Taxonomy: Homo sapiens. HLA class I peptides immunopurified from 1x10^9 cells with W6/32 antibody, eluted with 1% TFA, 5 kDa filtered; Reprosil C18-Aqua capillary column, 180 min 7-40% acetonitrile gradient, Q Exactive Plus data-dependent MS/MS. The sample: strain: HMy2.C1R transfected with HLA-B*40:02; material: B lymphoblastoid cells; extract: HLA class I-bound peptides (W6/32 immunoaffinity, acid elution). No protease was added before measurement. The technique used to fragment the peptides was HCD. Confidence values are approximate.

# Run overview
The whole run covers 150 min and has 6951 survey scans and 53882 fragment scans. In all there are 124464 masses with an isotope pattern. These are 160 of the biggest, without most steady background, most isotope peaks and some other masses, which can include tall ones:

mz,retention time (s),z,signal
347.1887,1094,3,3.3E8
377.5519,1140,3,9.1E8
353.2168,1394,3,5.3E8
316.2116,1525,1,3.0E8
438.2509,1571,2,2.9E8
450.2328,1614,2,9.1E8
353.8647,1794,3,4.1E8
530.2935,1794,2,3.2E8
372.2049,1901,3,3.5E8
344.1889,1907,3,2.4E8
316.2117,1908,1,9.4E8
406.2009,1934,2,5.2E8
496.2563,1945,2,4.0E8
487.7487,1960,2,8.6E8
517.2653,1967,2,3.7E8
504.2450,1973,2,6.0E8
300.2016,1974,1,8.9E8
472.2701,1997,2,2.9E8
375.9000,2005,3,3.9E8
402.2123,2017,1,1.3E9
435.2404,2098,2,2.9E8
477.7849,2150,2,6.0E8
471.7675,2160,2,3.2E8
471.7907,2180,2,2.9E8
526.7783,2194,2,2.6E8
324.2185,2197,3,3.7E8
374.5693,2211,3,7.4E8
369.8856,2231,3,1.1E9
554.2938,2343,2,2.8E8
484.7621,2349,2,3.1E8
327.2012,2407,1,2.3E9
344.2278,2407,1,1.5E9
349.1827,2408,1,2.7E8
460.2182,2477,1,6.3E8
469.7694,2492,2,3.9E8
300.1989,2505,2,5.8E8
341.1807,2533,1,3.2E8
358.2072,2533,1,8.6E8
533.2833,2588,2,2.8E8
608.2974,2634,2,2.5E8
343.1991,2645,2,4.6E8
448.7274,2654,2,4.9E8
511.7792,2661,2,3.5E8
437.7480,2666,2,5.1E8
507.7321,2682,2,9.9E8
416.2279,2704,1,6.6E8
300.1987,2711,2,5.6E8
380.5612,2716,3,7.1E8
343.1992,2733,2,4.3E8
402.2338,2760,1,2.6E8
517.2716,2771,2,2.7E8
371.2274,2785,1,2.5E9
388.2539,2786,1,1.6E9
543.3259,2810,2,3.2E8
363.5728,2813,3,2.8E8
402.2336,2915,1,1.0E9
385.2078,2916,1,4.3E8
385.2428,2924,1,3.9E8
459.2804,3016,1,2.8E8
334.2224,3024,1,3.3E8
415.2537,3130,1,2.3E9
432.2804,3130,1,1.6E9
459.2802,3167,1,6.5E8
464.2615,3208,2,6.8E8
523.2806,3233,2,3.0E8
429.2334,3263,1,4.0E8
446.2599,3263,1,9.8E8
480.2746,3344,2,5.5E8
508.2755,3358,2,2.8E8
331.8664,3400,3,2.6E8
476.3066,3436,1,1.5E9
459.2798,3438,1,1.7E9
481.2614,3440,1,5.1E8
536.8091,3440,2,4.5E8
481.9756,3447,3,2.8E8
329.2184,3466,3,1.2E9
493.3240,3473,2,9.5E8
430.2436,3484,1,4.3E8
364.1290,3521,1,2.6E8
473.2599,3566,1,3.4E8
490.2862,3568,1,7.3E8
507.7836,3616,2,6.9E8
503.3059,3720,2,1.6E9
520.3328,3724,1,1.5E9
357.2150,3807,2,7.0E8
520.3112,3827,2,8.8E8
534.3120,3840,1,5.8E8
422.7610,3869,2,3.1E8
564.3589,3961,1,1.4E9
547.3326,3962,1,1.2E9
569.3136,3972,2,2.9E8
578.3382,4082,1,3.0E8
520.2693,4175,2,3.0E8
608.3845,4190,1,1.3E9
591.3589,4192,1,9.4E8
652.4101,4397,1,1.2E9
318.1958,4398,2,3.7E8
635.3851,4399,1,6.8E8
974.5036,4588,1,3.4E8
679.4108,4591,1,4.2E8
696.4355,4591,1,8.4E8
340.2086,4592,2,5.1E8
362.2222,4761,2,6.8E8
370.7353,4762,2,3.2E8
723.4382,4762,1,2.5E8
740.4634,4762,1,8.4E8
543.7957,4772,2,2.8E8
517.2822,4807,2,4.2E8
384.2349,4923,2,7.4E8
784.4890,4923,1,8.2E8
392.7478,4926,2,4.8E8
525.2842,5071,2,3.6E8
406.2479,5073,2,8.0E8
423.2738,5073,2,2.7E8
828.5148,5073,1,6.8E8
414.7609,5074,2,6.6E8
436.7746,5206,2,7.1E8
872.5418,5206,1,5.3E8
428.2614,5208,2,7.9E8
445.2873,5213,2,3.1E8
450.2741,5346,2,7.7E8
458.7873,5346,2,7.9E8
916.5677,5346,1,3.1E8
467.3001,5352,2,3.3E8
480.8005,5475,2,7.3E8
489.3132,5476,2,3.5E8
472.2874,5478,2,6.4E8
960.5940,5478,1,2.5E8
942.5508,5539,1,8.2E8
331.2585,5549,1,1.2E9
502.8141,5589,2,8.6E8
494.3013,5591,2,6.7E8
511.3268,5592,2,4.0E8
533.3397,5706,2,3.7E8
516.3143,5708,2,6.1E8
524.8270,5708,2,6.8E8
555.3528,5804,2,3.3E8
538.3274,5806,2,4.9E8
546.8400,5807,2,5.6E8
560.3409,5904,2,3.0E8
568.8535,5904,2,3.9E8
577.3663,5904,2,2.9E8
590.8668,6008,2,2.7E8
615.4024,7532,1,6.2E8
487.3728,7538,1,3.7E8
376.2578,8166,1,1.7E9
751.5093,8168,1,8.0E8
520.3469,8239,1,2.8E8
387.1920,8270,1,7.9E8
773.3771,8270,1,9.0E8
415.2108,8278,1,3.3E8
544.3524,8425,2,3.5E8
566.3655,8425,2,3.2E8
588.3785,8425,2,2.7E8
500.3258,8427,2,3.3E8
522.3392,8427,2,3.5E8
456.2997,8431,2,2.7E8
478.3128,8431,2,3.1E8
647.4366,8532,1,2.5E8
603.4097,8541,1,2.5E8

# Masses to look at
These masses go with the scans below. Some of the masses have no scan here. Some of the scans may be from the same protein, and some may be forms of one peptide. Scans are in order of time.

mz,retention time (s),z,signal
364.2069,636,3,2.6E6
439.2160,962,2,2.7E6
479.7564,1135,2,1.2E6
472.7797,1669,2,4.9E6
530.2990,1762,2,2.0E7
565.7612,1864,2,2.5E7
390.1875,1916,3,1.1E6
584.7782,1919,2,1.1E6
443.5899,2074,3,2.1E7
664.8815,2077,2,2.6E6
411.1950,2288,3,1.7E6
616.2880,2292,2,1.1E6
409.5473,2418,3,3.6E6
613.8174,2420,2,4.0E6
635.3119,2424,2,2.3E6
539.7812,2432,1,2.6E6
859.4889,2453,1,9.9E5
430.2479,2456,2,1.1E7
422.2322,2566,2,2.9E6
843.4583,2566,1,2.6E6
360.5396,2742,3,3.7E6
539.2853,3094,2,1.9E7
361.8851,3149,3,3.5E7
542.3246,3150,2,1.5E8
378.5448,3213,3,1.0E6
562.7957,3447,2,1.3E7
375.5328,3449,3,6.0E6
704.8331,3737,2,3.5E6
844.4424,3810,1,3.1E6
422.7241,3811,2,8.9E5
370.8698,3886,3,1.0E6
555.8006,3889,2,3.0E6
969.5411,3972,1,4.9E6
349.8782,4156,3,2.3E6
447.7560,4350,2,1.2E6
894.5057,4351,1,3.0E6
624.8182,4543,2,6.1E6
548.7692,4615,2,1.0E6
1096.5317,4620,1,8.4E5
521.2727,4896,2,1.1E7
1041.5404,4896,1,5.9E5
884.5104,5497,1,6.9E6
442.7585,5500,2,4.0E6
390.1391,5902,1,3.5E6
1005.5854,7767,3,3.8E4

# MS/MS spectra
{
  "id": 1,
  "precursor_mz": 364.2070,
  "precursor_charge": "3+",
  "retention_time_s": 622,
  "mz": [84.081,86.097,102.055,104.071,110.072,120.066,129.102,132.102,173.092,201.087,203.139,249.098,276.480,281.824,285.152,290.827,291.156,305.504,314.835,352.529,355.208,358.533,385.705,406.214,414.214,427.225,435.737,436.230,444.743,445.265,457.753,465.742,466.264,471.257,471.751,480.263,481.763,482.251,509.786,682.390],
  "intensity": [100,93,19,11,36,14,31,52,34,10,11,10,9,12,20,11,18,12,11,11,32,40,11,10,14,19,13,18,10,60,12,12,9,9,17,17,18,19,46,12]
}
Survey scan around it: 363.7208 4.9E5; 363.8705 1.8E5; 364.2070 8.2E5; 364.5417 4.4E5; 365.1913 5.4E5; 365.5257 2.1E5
Peak identities:
mz,ion
84.081,immonium K-NH3
86.097,immonium L/I
132.102,y1
358.533,parent-NH3 3+
110.072,immonium H
102.055,immonium E
481.763,y8 2+
436.230,b7-NH3 2+
471.751,b8-NH3 2+
480.263,b8 2+
435.737,b7-H2O 2+
203.139,y2
385.705,b6-NH3 2+
444.743,b7 2+
471.257,b8-H2O 2+
Peptide: KEVHRHTAL (0.90)
From: WD repeat-containing protein 7 (WDR7, Q9Y4E6)

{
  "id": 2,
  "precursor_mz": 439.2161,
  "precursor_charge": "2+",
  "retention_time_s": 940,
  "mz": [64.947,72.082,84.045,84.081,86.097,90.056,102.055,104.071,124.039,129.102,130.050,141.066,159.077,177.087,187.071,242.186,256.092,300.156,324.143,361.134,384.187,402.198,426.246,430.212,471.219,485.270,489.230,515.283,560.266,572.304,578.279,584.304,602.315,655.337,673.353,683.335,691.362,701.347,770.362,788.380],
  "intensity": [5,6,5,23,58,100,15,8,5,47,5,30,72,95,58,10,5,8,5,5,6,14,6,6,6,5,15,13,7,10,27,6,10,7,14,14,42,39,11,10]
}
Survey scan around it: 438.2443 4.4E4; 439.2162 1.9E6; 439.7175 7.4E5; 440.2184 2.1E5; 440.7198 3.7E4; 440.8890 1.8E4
Peak identities:
mz,ion
90.056,y1
177.087,y2
159.077,a2
86.097,immonium L/I
187.071,b2
691.362,y7
701.347,b7
578.279,y6
84.081,immonium K-NH3
102.055,immonium E
673.353,y7-H2O
683.335,b7-H2O
402.198,int. KGSE
770.362,b8-H2O
788.380,b8
242.186,int. IK
572.304,b6
300.156,b3
560.266,y6-H2O
430.212,parent-H2O 2+
84.045,immonium E-H2O
485.270,b5
361.134,int. GSES
Peptide: GEIKGSESA (0.99)
From: La-related protein 1 (LARP1, Q6PKG0)

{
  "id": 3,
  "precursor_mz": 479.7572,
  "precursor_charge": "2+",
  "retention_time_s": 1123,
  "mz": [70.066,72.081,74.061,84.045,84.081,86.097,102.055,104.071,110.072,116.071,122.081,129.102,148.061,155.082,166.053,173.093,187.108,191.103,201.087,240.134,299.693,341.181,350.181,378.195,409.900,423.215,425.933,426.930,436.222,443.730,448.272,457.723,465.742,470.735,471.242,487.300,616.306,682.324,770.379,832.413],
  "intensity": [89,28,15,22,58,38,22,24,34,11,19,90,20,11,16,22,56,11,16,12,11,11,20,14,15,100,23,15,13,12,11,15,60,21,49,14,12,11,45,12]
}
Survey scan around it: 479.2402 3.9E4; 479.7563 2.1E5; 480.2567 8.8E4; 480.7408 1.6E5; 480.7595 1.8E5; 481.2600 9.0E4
Peak identities:
mz,ion
471.242,parent-NH3 2+
86.097,immonium L/I
102.055,immonium E
84.045,immonium E-H2O
350.181,b6 2+
487.300,y4
682.324,b6-NH3
341.181,b6-H2O 2+
Peptide: REGEARQL (0.90)
From: Rho guanine nucleotide exchange factor 18 (ARHGEF18, Q6ZSZ5)

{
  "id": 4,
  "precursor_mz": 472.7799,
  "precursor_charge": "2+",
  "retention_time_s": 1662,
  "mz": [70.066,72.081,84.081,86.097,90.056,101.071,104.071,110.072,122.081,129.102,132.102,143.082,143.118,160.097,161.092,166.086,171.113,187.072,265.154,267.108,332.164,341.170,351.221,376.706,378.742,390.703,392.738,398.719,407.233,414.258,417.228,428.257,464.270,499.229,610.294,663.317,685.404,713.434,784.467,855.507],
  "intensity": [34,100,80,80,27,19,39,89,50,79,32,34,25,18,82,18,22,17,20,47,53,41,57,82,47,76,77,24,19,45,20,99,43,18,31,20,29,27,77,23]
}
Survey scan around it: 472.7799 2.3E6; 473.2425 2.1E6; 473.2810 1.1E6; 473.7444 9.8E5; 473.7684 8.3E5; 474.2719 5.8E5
Peak identities:
mz,ion
72.081,immonium V
428.257,b8 2+
161.092,y2
84.081,immonium K-NH3
86.097,immonium L/I
392.738,b7 2+
784.467,b7
464.270,parent-NH3 2+
143.082,y2-H2O
713.434,b6
90.056,y1
855.507,b8
Peptide: KERISVAAA (0.80); something else (0.20)
From: Proteasome subunit beta type-5 (PSMB5, P28074), if the peptide is right

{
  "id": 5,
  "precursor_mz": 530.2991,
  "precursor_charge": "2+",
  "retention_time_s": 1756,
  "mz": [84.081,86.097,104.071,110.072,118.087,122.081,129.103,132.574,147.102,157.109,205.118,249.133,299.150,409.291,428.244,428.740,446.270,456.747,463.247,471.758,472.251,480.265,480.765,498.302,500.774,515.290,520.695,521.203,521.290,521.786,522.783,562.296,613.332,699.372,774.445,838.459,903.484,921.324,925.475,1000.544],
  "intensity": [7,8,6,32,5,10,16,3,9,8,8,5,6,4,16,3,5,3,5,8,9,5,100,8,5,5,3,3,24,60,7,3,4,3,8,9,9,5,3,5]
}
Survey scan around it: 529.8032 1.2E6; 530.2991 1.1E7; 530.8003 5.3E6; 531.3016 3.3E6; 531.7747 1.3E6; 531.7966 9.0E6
Peak identities:
mz,ion
521.786,parent-NH3 2+
521.290,parent-H2O 2+
428.244,b8 2+
838.459,b8-NH3
903.484,y9
205.118,y2
86.097,immonium L/I
774.445,y8
471.758,b9 2+
498.302,b4
118.087,y1
463.247,b9-NH3 2+
699.372,b7
925.475,b9-NH3
562.296,y6
Peptide: RELVSGGRSV (0.99)
From: DNA replication licensing factor MCM7 (MCM7, P33993)

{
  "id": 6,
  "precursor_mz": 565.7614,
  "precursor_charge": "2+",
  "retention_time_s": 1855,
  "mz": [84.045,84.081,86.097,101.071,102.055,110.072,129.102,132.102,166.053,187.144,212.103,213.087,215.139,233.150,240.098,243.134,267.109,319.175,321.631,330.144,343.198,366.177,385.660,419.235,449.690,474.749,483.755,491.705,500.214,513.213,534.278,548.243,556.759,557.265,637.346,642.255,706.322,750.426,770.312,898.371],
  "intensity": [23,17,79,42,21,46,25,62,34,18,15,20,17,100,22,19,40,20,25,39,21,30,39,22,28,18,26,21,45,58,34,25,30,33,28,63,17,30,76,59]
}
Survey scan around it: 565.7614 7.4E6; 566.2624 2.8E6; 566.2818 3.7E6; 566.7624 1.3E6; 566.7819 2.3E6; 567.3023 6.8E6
Peak identities:
mz,ion
233.150,y2
86.097,immonium L/I
770.312,b6
642.255,b5
132.102,y1
898.371,b7
513.213,b4
110.072,immonium H
500.214,b8 2+
101.071,immonium Q
267.109,b2
385.660,b6 2+
557.265,parent-H2O 2+ 13C
366.177,b3
556.759,parent-H2O 2+
449.690,b7 2+
321.631,b5 2+
84.045,immonium E-H2O
343.198,y3-H2O
491.705,b8-NH3 2+
102.055,immonium E
215.139,y2-H2O
Peptide: HEVM(ox)EQQTI (0.70); HEVM(ox)EQQTL (0.30)
I/L variants: identical fragment masses.
From: DNA replication licensing factor MCM7 (MCM7, P33993) (or a close relative)

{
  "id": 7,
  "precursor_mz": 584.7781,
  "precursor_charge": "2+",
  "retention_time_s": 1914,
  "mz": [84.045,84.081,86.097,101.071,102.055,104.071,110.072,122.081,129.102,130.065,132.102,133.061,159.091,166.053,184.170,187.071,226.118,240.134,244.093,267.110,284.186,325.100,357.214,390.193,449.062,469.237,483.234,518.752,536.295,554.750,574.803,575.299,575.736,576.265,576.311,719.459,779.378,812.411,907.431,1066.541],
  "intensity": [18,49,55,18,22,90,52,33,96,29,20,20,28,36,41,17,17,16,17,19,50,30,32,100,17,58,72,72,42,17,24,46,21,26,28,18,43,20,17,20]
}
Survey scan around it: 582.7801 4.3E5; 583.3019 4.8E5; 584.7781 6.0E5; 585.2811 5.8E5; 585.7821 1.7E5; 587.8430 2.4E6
Peak identities:
mz,ion
390.193,b6 2+
483.234,b7 2+
518.752,b8 2+
86.097,immonium L/I
110.072,immonium H
779.378,b6
536.295,b4
159.091,immonium W
576.265,parent-NH3 2+
102.055,immonium E
133.061,y1
101.071,immonium Q
84.045,immonium E-H2O
187.071,y2-NH3
Peptide: REIHQDWAN (0.99)
From: Protein BRICK1 (BRK1, Q8WUW1)

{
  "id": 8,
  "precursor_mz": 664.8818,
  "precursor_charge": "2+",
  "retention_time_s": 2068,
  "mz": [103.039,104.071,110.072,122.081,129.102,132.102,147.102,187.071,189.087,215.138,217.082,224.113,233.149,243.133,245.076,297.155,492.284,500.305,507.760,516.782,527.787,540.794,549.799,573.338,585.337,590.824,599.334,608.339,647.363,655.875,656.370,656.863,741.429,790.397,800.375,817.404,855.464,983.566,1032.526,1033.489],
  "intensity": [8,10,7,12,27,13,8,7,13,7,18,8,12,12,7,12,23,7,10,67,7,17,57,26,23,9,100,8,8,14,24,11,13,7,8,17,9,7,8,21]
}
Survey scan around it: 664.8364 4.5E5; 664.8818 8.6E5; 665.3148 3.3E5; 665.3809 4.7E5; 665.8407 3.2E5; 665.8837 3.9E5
Peak identities:
mz,ion
599.334,b10 2+
549.799,b9 2+
656.370,parent-NH3 2+
492.284,b8 2+
540.794,b9-H2O 2+
655.875,parent-H2O 2+
132.102,y1
741.429,b6
855.464,b7
590.824,b10-NH3 2+
983.566,b8
Peptide: KEREVVNKDVL (0.99)
From: DNA replication licensing factor MCM7 (MCM7, P33993)

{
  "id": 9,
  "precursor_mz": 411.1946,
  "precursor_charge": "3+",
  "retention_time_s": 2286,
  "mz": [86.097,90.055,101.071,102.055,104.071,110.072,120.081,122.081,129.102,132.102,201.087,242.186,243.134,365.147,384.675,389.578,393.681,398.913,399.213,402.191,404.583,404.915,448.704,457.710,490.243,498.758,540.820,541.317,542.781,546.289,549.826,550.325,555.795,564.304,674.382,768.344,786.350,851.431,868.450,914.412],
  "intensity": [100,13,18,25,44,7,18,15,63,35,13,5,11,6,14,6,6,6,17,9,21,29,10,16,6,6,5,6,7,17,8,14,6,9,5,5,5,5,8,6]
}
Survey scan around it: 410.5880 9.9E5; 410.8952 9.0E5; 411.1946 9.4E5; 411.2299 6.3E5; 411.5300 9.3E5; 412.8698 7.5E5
Peak identities:
mz,ion
102.055,immonium E
120.081,immonium F
101.071,immonium Q
457.710,b7 2+
384.675,b6-H2O 2+
201.087,y2-H2O
90.055,y1
448.704,b7-H2O 2+
110.072,immonium H
393.681,b6 2+
914.412,b7
768.344,b6-H2O
786.350,b6
Peptide: REHDFTQVEA (0.90)
From: NLR family CARD domain-containing protein 3 (NLRC3, Q7RTR2)

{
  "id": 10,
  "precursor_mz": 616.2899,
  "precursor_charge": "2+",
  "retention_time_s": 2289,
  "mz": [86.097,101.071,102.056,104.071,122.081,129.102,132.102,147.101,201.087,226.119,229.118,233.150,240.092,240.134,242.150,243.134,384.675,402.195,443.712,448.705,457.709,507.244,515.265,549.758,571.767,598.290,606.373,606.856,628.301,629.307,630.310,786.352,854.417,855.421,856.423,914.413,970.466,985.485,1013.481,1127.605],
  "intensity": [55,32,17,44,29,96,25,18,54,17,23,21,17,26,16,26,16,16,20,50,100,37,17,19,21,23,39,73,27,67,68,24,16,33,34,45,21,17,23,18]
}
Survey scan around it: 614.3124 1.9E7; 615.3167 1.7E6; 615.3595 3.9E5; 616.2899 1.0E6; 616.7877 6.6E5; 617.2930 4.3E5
Same neutral mass as scan 9, at another charge and at about the same time. Recurring here: that scan's b6, b7 and b7 2+.
Peak identities:
mz,ion
457.709,b7 2+
201.087,y2-H2O
448.705,b7-H2O 2+
914.413,b7
507.244,b8 2+
101.071,immonium Q
786.352,b6
1013.481,b8
571.767,b9 2+
985.485,a8
102.056,immonium E
384.675,b6-H2O 2+
Peptide: REHDFTQVEA (0.90)
From: NLR family CARD domain-containing protein 3 (NLRC3, Q7RTR2)

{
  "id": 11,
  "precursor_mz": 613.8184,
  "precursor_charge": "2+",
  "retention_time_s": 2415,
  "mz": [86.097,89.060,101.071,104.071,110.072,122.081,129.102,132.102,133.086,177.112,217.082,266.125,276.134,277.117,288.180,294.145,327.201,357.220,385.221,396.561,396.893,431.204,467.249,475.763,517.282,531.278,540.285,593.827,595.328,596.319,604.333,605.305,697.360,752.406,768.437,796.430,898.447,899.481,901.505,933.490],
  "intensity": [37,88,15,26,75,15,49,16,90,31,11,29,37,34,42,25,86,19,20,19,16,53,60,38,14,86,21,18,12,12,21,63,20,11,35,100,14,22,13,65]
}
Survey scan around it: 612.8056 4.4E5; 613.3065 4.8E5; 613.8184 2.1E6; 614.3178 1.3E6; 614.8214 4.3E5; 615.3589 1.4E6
Peak identities:
mz,ion
796.430,b7
531.278,b9 2+
110.072,immonium H
933.490,b8
605.305,parent-NH3 2+
467.249,b8 2+
431.204,y3
276.134,y2-H2O
768.437,a7
277.117,y2-NH3
266.125,int. HQ
294.145,y2
697.360,b6
385.221,b3
101.071,immonium Q
596.319,b5
Peptide: REVPNTVHQF (0.99)
From: NADH dehydrogenase [ubiquinone] 1 alpha subcomplex subunit 6 (NDUFA6, P56556)

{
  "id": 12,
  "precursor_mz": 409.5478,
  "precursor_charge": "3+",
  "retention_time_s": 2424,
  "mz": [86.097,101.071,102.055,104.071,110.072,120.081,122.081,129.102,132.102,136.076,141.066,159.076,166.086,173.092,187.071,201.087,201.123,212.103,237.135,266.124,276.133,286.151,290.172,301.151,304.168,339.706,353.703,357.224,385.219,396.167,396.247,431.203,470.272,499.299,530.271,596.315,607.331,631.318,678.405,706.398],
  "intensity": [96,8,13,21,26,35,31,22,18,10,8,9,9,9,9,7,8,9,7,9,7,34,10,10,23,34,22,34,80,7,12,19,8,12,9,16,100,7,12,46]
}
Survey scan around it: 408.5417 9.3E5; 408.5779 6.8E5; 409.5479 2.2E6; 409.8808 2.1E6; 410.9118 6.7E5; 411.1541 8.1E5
Same neutral mass as scan 11, at another charge and at about the same time. The peaks in common include that scan's b3, b5 and y3.
Peak identities:
mz,ion
385.219,b3
120.081,immonium F
286.151,b2
357.224,a3
110.072,immonium H
431.203,y3
596.315,b5
102.055,immonium E
166.086,y1
530.271,y4
101.071,immonium Q
276.133,y2-H2O
631.318,y5
Peptide: REVPNTVHQF (0.99)
From: NADH dehydrogenase [ubiquinone] 1 alpha subcomplex subunit 6 (NDUFA6, P56556)

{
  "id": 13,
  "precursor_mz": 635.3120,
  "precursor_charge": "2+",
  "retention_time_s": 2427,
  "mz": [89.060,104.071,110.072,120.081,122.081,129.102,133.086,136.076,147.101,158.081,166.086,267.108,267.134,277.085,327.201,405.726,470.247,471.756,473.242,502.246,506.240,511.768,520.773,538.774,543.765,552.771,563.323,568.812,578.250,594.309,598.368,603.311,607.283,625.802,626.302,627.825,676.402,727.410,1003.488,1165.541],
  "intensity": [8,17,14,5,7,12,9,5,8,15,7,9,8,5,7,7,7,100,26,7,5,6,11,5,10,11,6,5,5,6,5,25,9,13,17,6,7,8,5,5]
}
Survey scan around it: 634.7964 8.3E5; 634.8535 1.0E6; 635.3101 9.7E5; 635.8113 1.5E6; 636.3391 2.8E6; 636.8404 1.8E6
Peak identities:
mz,ion
603.311,parent-CH4SO 2+
626.302,parent-H2O 2+
552.771,b9 2+
543.765,b9-H2O 2+
267.134,y2
727.410,b6
502.246,b8 2+
166.086,y1
1003.488,b8
598.368,b5
120.081,immonium F
Peptide: REKLAEM(ox)ETF (0.90)
From: Ceramide transfer protein (CERT1, Q9Y5P4)

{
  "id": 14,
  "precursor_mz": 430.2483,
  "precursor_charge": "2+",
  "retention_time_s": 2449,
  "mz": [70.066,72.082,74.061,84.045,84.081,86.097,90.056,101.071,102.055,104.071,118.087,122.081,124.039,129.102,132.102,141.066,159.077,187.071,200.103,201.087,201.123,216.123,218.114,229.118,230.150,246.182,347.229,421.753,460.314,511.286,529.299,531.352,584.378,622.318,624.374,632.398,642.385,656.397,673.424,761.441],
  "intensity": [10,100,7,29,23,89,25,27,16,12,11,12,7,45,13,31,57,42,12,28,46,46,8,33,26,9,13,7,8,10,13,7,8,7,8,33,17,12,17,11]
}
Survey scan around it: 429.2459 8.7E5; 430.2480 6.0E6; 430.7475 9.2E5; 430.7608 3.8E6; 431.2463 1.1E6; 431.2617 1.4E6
Peak identities:
mz,ion
86.097,immonium L/I
159.077,a2
187.071,b2
84.045,immonium E-H2O
201.087,y2-NH3
101.071,immonium Q
90.056,y1
84.081,immonium K-NH3
673.424,y6
642.385,b6
102.055,immonium E
529.299,b5
656.397,y6-NH3
200.103,y2-H2O
511.286,b5-H2O
624.374,b6-H2O
218.114,y2
74.061,immonium T
Peptide: GETKLLQA (0.99)
From: MHC class II transactivator (CIITA, P33076)
Probably co-isolated: VETAITKV, 2+, precursor 430.76. Ions: y1 118.087, b2 229.118, y2 246.182, y3 347.229, y4 460.314, y5 531.352, y6 632.398, y7 761.441

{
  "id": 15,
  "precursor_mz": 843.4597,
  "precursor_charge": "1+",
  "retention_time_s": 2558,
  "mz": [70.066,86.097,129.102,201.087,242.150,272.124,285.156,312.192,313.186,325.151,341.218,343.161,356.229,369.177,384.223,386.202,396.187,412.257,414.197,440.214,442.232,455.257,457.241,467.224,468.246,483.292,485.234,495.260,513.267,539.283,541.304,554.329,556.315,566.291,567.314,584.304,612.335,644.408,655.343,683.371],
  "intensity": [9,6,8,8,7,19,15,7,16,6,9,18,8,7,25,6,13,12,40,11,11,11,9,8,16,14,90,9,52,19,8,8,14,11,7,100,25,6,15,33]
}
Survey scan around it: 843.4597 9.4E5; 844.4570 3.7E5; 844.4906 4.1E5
Peak identities:
mz,ion
584.304,b7
485.234,b6
414.197,b5
683.371,b8
272.124,b3
343.161,b4
313.186,int. AAAV
285.156,int. AAAA
396.187,b5-H2O
566.291,b7-H2O
457.241,a6
341.218,y4-H2O
201.087,b2
467.224,b6-H2O
242.150,y3-H2O
386.202,a5
Peptide: AEAAAAVVAA (0.85); EAAAAVAAVA (0.10)
The fragments do not clearly separate these candidates.
From: Pre-mRNA-processing factor 40 homolog A (PRPF40A, O75400)

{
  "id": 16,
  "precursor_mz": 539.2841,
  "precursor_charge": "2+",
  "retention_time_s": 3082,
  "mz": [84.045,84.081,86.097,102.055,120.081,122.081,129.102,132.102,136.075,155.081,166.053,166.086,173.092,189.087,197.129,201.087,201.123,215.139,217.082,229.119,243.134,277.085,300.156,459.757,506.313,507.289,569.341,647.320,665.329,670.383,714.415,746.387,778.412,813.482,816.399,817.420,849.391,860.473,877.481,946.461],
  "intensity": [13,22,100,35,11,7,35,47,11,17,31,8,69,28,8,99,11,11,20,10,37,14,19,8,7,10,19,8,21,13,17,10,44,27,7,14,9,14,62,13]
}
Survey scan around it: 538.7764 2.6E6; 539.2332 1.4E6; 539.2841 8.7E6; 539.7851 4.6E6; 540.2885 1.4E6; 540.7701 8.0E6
Peak identities:
mz,ion
86.097,immonium L/I
201.087,b2
173.092,a2
877.481,y7
132.102,y1
778.412,y6
243.134,y2-H2O
102.055,immonium E
813.482,y7-CH4SO
665.329,y5
300.156,b3
569.341,b5
714.415,y6-CH4SO
277.085,int. M(ox)E
817.420,b7
946.461,b8
670.383,b6
84.045,immonium E-H2O
201.123,int. EV-CO
229.119,int. EV
507.289,parent-CH4SO 2+
647.320,y5-H2O
Peptide: AEVLRTM(ox)EL (0.99)
From: Charged multivesicular body protein 4a (CHMP4A, Q9BY43)

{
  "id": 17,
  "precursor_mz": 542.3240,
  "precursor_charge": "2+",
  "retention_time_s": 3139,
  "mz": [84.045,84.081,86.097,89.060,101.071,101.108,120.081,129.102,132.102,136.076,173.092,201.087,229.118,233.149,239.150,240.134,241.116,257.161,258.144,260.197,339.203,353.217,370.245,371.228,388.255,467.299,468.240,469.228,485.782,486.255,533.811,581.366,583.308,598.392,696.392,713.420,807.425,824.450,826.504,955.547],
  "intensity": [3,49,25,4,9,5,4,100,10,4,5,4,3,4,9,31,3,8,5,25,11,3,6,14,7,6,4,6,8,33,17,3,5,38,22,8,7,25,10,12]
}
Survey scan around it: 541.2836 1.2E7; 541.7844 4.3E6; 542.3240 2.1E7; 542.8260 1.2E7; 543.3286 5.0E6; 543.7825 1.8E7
Peak identities:
mz,ion
84.081,immonium K-NH3
598.392,y5
486.255,b4
240.134,b2-H2O
260.197,y2
824.450,b7
86.097,immonium L/I
696.392,b6
533.811,parent-NH3 2+
371.228,b3
955.547,y8
339.203,int. PIQ
132.102,y1
826.504,y7
101.071,immonium Q
713.420,y6
257.161,int. QK
807.425,b7-NH3
388.255,y3
370.245,y3-H2O
469.228,b4-NH3
467.299,int. PIQK
583.308,b5
101.108,a1
258.144,b2
468.240,b4-H2O
581.366,y5-NH3
84.045,immonium E-H2O
241.116,b2-NH3
229.118,int. LD
353.217,b3-H2O
Peptide: KELDPIQKL (0.99)
From: ATP synthase peripheral stalk subunit F6, mitochondrial (ATP5PF, P18859)

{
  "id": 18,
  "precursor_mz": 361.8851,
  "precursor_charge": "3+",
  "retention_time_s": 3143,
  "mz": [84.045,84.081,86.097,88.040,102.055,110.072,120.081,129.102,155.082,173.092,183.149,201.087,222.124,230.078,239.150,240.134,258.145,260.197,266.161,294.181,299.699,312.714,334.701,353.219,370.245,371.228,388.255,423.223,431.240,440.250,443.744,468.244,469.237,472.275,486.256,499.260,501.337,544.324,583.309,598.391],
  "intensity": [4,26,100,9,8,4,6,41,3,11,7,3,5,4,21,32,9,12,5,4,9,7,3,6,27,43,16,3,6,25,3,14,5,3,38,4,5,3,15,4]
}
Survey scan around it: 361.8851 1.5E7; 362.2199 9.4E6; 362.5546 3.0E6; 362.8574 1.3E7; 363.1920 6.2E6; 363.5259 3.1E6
The same neutral mass as scan 17, in a different charge state and at about the same time. Shared peaks include scan 17's b2, b3, b4, b5, y2, y3 and y5.
Peak identities:
mz,ion
86.097,immonium L/I
371.228,b3
486.256,b4
240.134,b2-H2O
370.245,y3-H2O
84.081,immonium K-NH3
388.255,y3
583.309,b5
468.244,b4-H2O
260.197,y2
299.699,y5 2+
258.145,b2
88.040,immonium D
102.055,immonium E
353.219,b3-H2O
501.337,y4
84.045,immonium E-H2O
598.391,y5
Peptide: KELDPIQKL (0.99)
From: ATP synthase peripheral stalk subunit F6, mitochondrial (ATP5PF, P18859)

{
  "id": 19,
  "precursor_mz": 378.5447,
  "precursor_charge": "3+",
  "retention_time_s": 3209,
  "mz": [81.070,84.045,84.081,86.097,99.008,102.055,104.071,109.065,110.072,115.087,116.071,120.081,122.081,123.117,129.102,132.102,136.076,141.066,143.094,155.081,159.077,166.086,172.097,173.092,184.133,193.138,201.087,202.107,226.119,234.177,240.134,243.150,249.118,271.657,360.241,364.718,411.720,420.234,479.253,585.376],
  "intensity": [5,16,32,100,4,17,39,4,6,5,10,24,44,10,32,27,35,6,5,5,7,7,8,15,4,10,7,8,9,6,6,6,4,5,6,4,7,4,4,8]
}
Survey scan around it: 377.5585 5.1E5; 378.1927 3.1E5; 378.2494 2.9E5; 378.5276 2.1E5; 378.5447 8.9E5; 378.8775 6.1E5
Peak identities:
mz,ion
86.097,immonium L/I
136.076,immonium Y
84.081,immonium K-NH3
132.102,y1
102.055,immonium E
84.045,immonium E-H2O
226.119,b2-H2O
411.720,b7-NH3 2+
420.234,b7 2+
Peptide: KDKELPQYL (0.85); something else (0.15)
From: MHC class II transactivator (CIITA, P33076)

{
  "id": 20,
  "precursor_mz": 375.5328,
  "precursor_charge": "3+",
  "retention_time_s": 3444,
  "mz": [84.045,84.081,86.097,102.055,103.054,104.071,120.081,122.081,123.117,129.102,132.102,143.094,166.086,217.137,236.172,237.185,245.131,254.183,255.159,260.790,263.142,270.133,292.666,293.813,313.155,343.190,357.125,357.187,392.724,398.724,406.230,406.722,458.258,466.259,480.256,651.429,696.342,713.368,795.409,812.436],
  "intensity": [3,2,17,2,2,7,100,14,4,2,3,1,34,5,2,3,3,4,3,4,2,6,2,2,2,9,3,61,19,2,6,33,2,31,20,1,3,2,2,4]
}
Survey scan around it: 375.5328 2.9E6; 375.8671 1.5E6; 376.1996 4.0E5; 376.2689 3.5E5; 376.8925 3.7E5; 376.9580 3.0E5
Peak identities:
mz,ion
120.081,immonium F
357.187,b6 2+
166.086,y1
406.722,b7 2+
480.256,b8 2+
812.436,b7
696.342,b6-NH3
84.045,immonium E-H2O
292.666,b5 2+
102.055,immonium E
713.368,b6
313.155,y2
795.409,b7-NH3
Peptide: RERAAEVFF (0.99)
From: Alpha-centractin (ACTR1A, P61163)

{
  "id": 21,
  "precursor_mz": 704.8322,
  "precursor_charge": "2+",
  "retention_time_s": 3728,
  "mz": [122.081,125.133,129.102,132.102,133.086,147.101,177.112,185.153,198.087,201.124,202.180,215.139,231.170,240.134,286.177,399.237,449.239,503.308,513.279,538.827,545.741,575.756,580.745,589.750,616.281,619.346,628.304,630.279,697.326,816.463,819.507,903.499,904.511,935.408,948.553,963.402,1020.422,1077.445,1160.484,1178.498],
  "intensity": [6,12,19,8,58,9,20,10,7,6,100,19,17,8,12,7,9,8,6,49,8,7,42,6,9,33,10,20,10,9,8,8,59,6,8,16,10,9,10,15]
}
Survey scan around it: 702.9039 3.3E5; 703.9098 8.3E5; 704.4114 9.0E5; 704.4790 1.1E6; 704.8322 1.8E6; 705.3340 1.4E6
Peak identities: nothing assigned
Peptide: unidentified

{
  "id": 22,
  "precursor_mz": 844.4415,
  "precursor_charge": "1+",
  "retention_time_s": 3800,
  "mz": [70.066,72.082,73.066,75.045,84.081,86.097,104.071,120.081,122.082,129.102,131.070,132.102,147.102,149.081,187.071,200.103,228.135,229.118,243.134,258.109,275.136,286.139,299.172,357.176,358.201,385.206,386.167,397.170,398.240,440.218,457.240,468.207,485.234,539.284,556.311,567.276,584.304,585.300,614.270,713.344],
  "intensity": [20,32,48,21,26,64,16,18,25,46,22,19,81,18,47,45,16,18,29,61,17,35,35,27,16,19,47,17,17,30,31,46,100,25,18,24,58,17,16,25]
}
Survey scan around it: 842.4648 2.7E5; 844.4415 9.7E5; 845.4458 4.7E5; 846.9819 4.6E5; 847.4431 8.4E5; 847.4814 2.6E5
Peak identities:
mz,ion
485.234,b5
86.097,immonium L/I
258.109,b3
584.304,b6
187.071,b2
386.167,b4
468.207,b5-NH3
200.103,int. AQ
299.172,int. AQV
72.082,immonium V
457.240,a5
243.134,y2-H2O
713.344,b7
567.276,b6-NH3
132.102,y1
556.311,a6
229.118,int. VE
398.240,int. AQVV
228.135,int. QV
Peptide: GEAQVVEL (0.99)
From: Ubiquitin-protein ligase E3C (UBE3C, Q15386)

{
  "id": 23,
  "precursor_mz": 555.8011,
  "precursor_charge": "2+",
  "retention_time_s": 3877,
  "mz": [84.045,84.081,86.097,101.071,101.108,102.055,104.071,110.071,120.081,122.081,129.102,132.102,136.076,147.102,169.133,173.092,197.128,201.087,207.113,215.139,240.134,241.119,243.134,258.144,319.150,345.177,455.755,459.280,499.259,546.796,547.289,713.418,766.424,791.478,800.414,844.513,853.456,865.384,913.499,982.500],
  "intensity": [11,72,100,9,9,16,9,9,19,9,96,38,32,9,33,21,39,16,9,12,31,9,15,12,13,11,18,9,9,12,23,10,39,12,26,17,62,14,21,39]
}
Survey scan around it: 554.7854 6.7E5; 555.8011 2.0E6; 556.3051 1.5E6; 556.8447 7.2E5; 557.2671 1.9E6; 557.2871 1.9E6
Peak identities:
mz,ion
86.097,immonium L/I
84.081,immonium K-NH3
853.456,y7
766.424,y6
982.500,y8
132.102,y1
240.134,b2-H2O
547.289,parent-NH3 2+
120.081,immonium F
102.055,immonium E
546.796,parent-H2O 2+
258.144,b2
345.177,b3
84.045,immonium E-H2O
101.108,a1
241.119,b2-NH3
Peptide: KESPFFRSL (0.99)
From: Beta-adrenergic receptor kinase 1 (GRK2, P25098)

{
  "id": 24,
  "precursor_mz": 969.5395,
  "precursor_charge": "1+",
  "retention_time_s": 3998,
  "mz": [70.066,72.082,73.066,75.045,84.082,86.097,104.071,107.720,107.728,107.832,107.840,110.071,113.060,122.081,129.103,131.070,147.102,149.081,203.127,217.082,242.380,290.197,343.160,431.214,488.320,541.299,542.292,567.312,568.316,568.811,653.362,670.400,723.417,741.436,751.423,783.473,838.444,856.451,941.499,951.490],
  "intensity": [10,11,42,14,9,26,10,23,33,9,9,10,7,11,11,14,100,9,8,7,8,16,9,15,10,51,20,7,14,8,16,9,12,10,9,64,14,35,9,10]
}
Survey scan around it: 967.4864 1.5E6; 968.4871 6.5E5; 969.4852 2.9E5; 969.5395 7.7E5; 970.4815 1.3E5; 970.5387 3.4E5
Peak identities:
mz,ion
783.473,y7
86.097,immonium L/I
653.362,y6-NH3
838.444,b8
723.417,b7
72.082,immonium V
70.066,immonium P
567.312,b6
Peptide: GELPAVRDL (0.98)
From: MHC class II transactivator (CIITA, P33076)

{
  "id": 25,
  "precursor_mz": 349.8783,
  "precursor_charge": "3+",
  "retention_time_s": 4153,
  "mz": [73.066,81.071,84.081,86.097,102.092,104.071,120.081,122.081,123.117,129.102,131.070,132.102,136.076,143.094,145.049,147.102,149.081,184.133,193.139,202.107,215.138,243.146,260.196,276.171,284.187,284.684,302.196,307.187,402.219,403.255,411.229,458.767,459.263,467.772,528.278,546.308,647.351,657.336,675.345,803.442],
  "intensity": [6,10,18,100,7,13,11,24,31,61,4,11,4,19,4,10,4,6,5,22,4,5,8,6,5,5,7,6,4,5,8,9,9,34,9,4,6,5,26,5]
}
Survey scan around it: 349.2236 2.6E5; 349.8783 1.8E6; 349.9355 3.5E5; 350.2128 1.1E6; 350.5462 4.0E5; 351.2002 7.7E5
Peak identities:
mz,ion
86.097,immonium L/I
467.772,y7 2+
675.345,b5
84.081,immonium K-NH3
120.081,immonium F
132.102,y1
459.263,y7-NH3 2+
458.767,b7 2+
647.351,a5
657.336,b5-H2O
403.255,y6 2+
803.442,b6
546.308,b4
215.138,a2
Peptide: IERFEKIL (0.65); LEREFLIK (0.15); LERELFKL (0.10)
The fragments do not clearly separate these candidates.

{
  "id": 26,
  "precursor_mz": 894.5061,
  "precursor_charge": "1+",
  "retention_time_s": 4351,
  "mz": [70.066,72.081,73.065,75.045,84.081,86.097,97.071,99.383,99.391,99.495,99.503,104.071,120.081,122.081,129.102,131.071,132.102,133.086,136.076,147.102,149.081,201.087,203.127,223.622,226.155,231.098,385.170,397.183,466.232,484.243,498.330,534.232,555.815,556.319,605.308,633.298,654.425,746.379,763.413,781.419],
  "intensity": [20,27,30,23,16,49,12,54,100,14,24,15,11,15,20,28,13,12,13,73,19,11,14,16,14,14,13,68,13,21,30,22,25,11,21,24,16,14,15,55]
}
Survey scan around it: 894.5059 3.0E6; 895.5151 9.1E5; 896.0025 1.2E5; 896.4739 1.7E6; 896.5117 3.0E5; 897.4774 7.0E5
Peak identities:
mz,ion
397.183,b3
86.097,immonium L/I
498.330,y5
72.081,immonium V
633.298,b6-NH3
534.232,b5-NH3
70.066,immonium P
654.425,y6
763.413,b7
746.379,b7-NH3
132.102,y1
Peptide: (pyro)-QERPGVLL (0.90)
From: Tubulin--tyrosine ligase-like protein 12 (TTLL12, Q14166)

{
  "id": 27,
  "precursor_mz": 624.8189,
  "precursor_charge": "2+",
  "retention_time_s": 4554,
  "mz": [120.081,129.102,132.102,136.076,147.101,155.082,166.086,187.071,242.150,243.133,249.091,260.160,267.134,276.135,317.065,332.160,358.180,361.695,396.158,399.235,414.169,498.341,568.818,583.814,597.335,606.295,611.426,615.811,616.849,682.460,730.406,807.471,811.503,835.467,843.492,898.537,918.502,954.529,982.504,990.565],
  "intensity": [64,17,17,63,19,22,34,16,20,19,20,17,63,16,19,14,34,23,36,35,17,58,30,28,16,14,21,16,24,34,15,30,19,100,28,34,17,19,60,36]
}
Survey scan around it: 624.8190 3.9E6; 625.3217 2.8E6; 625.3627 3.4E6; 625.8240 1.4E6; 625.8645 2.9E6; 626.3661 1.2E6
Peak identities:
mz,ion
835.467,b7
120.081,immonium F
267.134,y2
982.504,b8
396.158,y3-H2O
399.235,b3
358.180,int. PLM(ox)
166.086,y1
807.471,a7
361.695,b6 2+
918.502,b8-CH4SO
414.169,y3
615.811,parent-H2O 2+
606.295,y5-H2O
Peptide: RELPEPLM(ox)TF (0.99)
From: Rho GTPase-activating protein 17 (ARHGAP17, Q68EM7) (or a close relative)
Probably co-isolated: GEYSEAIPILR, 2+, precursor 624.34. Ions: b2 187.071, y4 498.341, y5 611.426, y6 682.460, y7 811.503, y8 898.537

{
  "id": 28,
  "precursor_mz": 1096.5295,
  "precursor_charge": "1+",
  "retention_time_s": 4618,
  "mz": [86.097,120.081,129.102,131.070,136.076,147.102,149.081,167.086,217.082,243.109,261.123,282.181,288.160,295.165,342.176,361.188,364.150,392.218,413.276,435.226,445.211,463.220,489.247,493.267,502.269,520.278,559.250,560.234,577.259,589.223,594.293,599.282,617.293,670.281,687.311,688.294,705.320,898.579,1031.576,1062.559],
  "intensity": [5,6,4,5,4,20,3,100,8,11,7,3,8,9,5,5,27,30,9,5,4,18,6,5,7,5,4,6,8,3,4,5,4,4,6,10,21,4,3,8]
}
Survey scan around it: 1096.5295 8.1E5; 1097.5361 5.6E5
Peak identities:
mz,ion
392.218,y3
364.150,b3
705.320,b6
463.220,b4
243.109,int. NQ
688.294,b6-NH3
295.165,y2
577.259,b5
217.082,b2
261.123,int. PY
502.269,y4-H2O
120.081,immonium F
489.247,int. FVNQ
560.234,b5-NH3
687.311,b6-H2O
86.097,immonium L/I
342.176,int. VNQ
520.278,y4
361.188,int. FVN
435.226,a4
617.293,y5-NH3
559.250,b5-H2O
136.076,immonium Y
445.211,b4-H2O
Peptide: SEFVNQPYL (0.99)
From: Guanylate cyclase soluble subunit alpha-1 (GUCY1A1, Q02108)

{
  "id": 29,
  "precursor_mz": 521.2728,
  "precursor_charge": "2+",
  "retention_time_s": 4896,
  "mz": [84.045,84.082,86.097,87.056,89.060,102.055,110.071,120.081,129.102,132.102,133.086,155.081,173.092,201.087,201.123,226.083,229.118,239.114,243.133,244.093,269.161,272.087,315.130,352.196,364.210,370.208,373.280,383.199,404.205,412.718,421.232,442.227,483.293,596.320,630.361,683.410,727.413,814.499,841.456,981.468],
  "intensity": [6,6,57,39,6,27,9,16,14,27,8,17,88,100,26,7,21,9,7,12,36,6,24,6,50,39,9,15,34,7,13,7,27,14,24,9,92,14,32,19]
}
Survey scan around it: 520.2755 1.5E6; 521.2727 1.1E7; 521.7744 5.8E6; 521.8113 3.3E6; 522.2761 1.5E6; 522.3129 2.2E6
Peak identities:
mz,ion
201.087,b2
727.413,y6
173.092,a2
86.097,immonium L/I
364.210,y6 2+
370.208,y3
87.056,immonium N
269.161,y2
841.456,y7
483.293,y4
132.102,y1
102.055,immonium E
315.130,b3
630.361,y5
120.081,immonium F
596.320,int. PFLTH
421.232,y7 2+
244.093,int. EN
239.114,int. TH
110.071,immonium H
412.718,y7-NH3 2+
226.083,int. EN-H2O
352.196,y3-H2O
84.045,immonium E-H2O
Peptide: AENPFLTHL (0.99)
From: Protein kinase C delta type (PRKCD, Q05655)

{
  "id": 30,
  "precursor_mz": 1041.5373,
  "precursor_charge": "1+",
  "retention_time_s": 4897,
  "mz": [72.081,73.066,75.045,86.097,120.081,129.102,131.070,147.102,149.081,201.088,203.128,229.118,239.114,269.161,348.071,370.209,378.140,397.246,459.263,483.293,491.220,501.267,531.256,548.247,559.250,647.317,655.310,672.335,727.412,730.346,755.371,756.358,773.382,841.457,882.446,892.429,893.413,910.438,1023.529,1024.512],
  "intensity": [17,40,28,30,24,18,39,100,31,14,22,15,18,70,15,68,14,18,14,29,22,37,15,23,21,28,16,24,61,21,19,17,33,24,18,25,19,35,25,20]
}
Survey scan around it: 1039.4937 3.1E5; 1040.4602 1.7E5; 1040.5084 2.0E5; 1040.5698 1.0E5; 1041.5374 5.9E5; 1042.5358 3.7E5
The same neutral mass as scan 29, in a different charge state and at about the same time. Shared peaks include that scan's b2, y2, y3, y4, y6 and y7.
Peak identities:
mz,ion
269.161,y2
370.209,y3
727.412,y6
910.438,b8
773.382,b7
86.097,immonium L/I
483.293,y4
892.429,b8-H2O
1023.529,parent-H2O
120.081,immonium F
841.457,y7
672.335,b6
559.250,b5
1024.512,parent-NH3
755.371,b7-H2O
893.413,b8-NH3
239.114,int. TH
882.446,a8
756.358,b7-NH3
655.310,b6-NH3
531.256,a5
459.263,int. PFLT
201.088,b2
Peptide: AENPFLTHL (0.99)
From: Protein kinase C delta type (PRKCD, Q05655)

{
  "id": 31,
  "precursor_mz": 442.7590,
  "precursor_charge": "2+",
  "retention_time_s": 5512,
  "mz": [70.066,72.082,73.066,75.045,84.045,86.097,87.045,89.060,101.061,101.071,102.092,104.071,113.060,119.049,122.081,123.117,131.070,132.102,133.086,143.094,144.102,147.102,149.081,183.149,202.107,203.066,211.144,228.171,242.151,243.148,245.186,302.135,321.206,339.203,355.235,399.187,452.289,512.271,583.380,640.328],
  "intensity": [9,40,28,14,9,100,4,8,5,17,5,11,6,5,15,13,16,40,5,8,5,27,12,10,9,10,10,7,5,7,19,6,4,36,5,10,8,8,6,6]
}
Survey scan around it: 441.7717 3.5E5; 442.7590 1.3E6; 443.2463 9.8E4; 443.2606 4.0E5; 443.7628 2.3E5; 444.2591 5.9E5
Peak identities:
mz,ion
86.097,immonium L/I
132.102,y1
72.082,immonium V
339.203,int. PIQ
245.186,y2
101.071,immonium Q
183.149,int. PI-CO
203.066,b2
399.187,b4
211.144,int. PI
70.066,immonium P
84.045,immonium Q-NH3
452.289,int. PIQL
512.271,b5
302.135,b3
583.380,y5
640.328,b6
242.151,int. IQ
355.235,y3-H2O
Peptide: SDVPIQLL (0.99)
From: Rho guanine nucleotide exchange factor 18 (ARHGEF18, Q6ZSZ5)

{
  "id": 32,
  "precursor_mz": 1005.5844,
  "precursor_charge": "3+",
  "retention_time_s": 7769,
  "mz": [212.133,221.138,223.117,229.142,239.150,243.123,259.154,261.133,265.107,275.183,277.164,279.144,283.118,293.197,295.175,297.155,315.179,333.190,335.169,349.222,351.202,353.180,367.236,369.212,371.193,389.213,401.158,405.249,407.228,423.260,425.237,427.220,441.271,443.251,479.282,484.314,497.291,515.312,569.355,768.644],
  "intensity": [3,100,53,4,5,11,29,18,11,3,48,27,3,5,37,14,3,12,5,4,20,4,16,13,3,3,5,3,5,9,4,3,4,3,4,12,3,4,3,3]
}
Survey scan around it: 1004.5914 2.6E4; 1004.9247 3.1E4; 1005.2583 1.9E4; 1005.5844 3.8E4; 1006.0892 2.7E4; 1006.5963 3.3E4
Peak identities: nothing assigned
Peptide: unassigned

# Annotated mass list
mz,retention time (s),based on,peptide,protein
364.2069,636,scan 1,KEVHRHTAL,WDR7
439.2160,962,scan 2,GEIKGSESA,LARP1
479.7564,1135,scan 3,REGEARQL,ARHGEF18
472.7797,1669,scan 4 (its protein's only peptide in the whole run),KERISVAAA (uncertain),"PSMB5, if the peptide is right (rests on one peptide)"
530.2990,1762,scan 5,RELVSGGRSV,MCM7
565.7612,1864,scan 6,HEVM(ox)EQQTI (I or L uncertain),MCM7 (or a close relative)
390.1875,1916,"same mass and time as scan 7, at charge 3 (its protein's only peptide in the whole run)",REIHQDWAN,BRK1 (rests on one peptide)
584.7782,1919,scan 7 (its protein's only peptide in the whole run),REIHQDWAN,BRK1 (rests on one peptide)
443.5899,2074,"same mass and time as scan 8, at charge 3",KEREVVNKDVL,MCM7
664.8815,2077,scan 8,KEREVVNKDVL,MCM7
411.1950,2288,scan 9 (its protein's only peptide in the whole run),REHDFTQVEA,NLRC3 (rests on one peptide)
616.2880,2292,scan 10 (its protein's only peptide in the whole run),REHDFTQVEA,NLRC3 (rests on one peptide)
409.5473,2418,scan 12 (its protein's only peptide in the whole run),REVPNTVHQF,NDUFA6 (rests on one peptide)
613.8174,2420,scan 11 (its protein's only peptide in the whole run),REVPNTVHQF,NDUFA6 (rests on one peptide)
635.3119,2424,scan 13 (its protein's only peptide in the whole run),REKLAEM(ox)ETF,CERT1 (rests on one peptide)
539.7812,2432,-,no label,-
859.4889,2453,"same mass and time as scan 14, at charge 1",GETKLLQA,CIITA
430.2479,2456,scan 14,GETKLLQA,CIITA
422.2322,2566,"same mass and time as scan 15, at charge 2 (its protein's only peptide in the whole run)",AEAAAAVVAA,PRPF40A (rests on one peptide)
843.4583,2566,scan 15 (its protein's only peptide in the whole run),AEAAAAVVAA,PRPF40A (rests on one peptide)
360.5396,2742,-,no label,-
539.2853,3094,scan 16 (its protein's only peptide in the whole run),AEVLRTM(ox)EL,CHMP4A (rests on one peptide)
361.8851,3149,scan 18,KELDPIQKL,ATP5PF
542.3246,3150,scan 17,KELDPIQKL,ATP5PF
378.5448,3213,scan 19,KDKELPQYL,CIITA
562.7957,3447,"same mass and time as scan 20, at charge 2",RERAAEVFF,ACTR1A
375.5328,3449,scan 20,RERAAEVFF,ACTR1A
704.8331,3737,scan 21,no label,-
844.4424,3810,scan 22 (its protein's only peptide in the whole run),GEAQVVEL,UBE3C (rests on one peptide)
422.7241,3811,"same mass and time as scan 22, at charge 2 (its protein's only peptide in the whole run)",GEAQVVEL,UBE3C (rests on one peptide)
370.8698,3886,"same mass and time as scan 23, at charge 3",KESPFFRSL,GRK2
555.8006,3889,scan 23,KESPFFRSL,GRK2
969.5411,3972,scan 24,GELPAVRDL,CIITA
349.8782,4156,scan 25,IERFEKIL (uncertain),-
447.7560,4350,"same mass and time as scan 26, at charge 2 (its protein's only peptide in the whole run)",(pyro)-QERPGVLL,TTLL12 (rests on one peptide)
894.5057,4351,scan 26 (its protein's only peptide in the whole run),(pyro)-QERPGVLL,TTLL12 (rests on one peptide)
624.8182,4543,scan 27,RELPEPLM(ox)TF,ARHGAP17 (or a close relative)
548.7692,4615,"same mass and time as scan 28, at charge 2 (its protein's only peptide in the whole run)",SEFVNQPYL,GUCY1A1 (rests on one peptide)
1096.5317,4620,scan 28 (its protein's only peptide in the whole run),SEFVNQPYL,GUCY1A1 (rests on one peptide)
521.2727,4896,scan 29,AENPFLTHL,PRKCD
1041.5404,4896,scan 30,AENPFLTHL,PRKCD
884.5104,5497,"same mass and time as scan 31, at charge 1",SDVPIQLL,ARHGEF18
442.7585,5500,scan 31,SDVPIQLL,ARHGEF18
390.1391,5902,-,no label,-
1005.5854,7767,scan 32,no label,-

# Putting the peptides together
- Scans 3 and 31: 2 peptides of Rho guanine nucleotide exchange factor 18 (ARHGEF18, Q6ZSZ5). These scans cover residues 1091-1098 and 1212-1219 of its 1361 residues.
- Scans 5, 6 and 8: 3 peptides of DNA replication licensing factor MCM7 (MCM7, P33993). These scans cover residues 89-99, 459-467 and 666-675 of its 719 residues. 1 of the peptides could also come from a close relative.
- Scans 14, 19 and 24: 3 peptides of MHC class II transactivator (CIITA, P33076). These scans cover residues 729-737, 903-910 and 949-957 of its 1130 residues.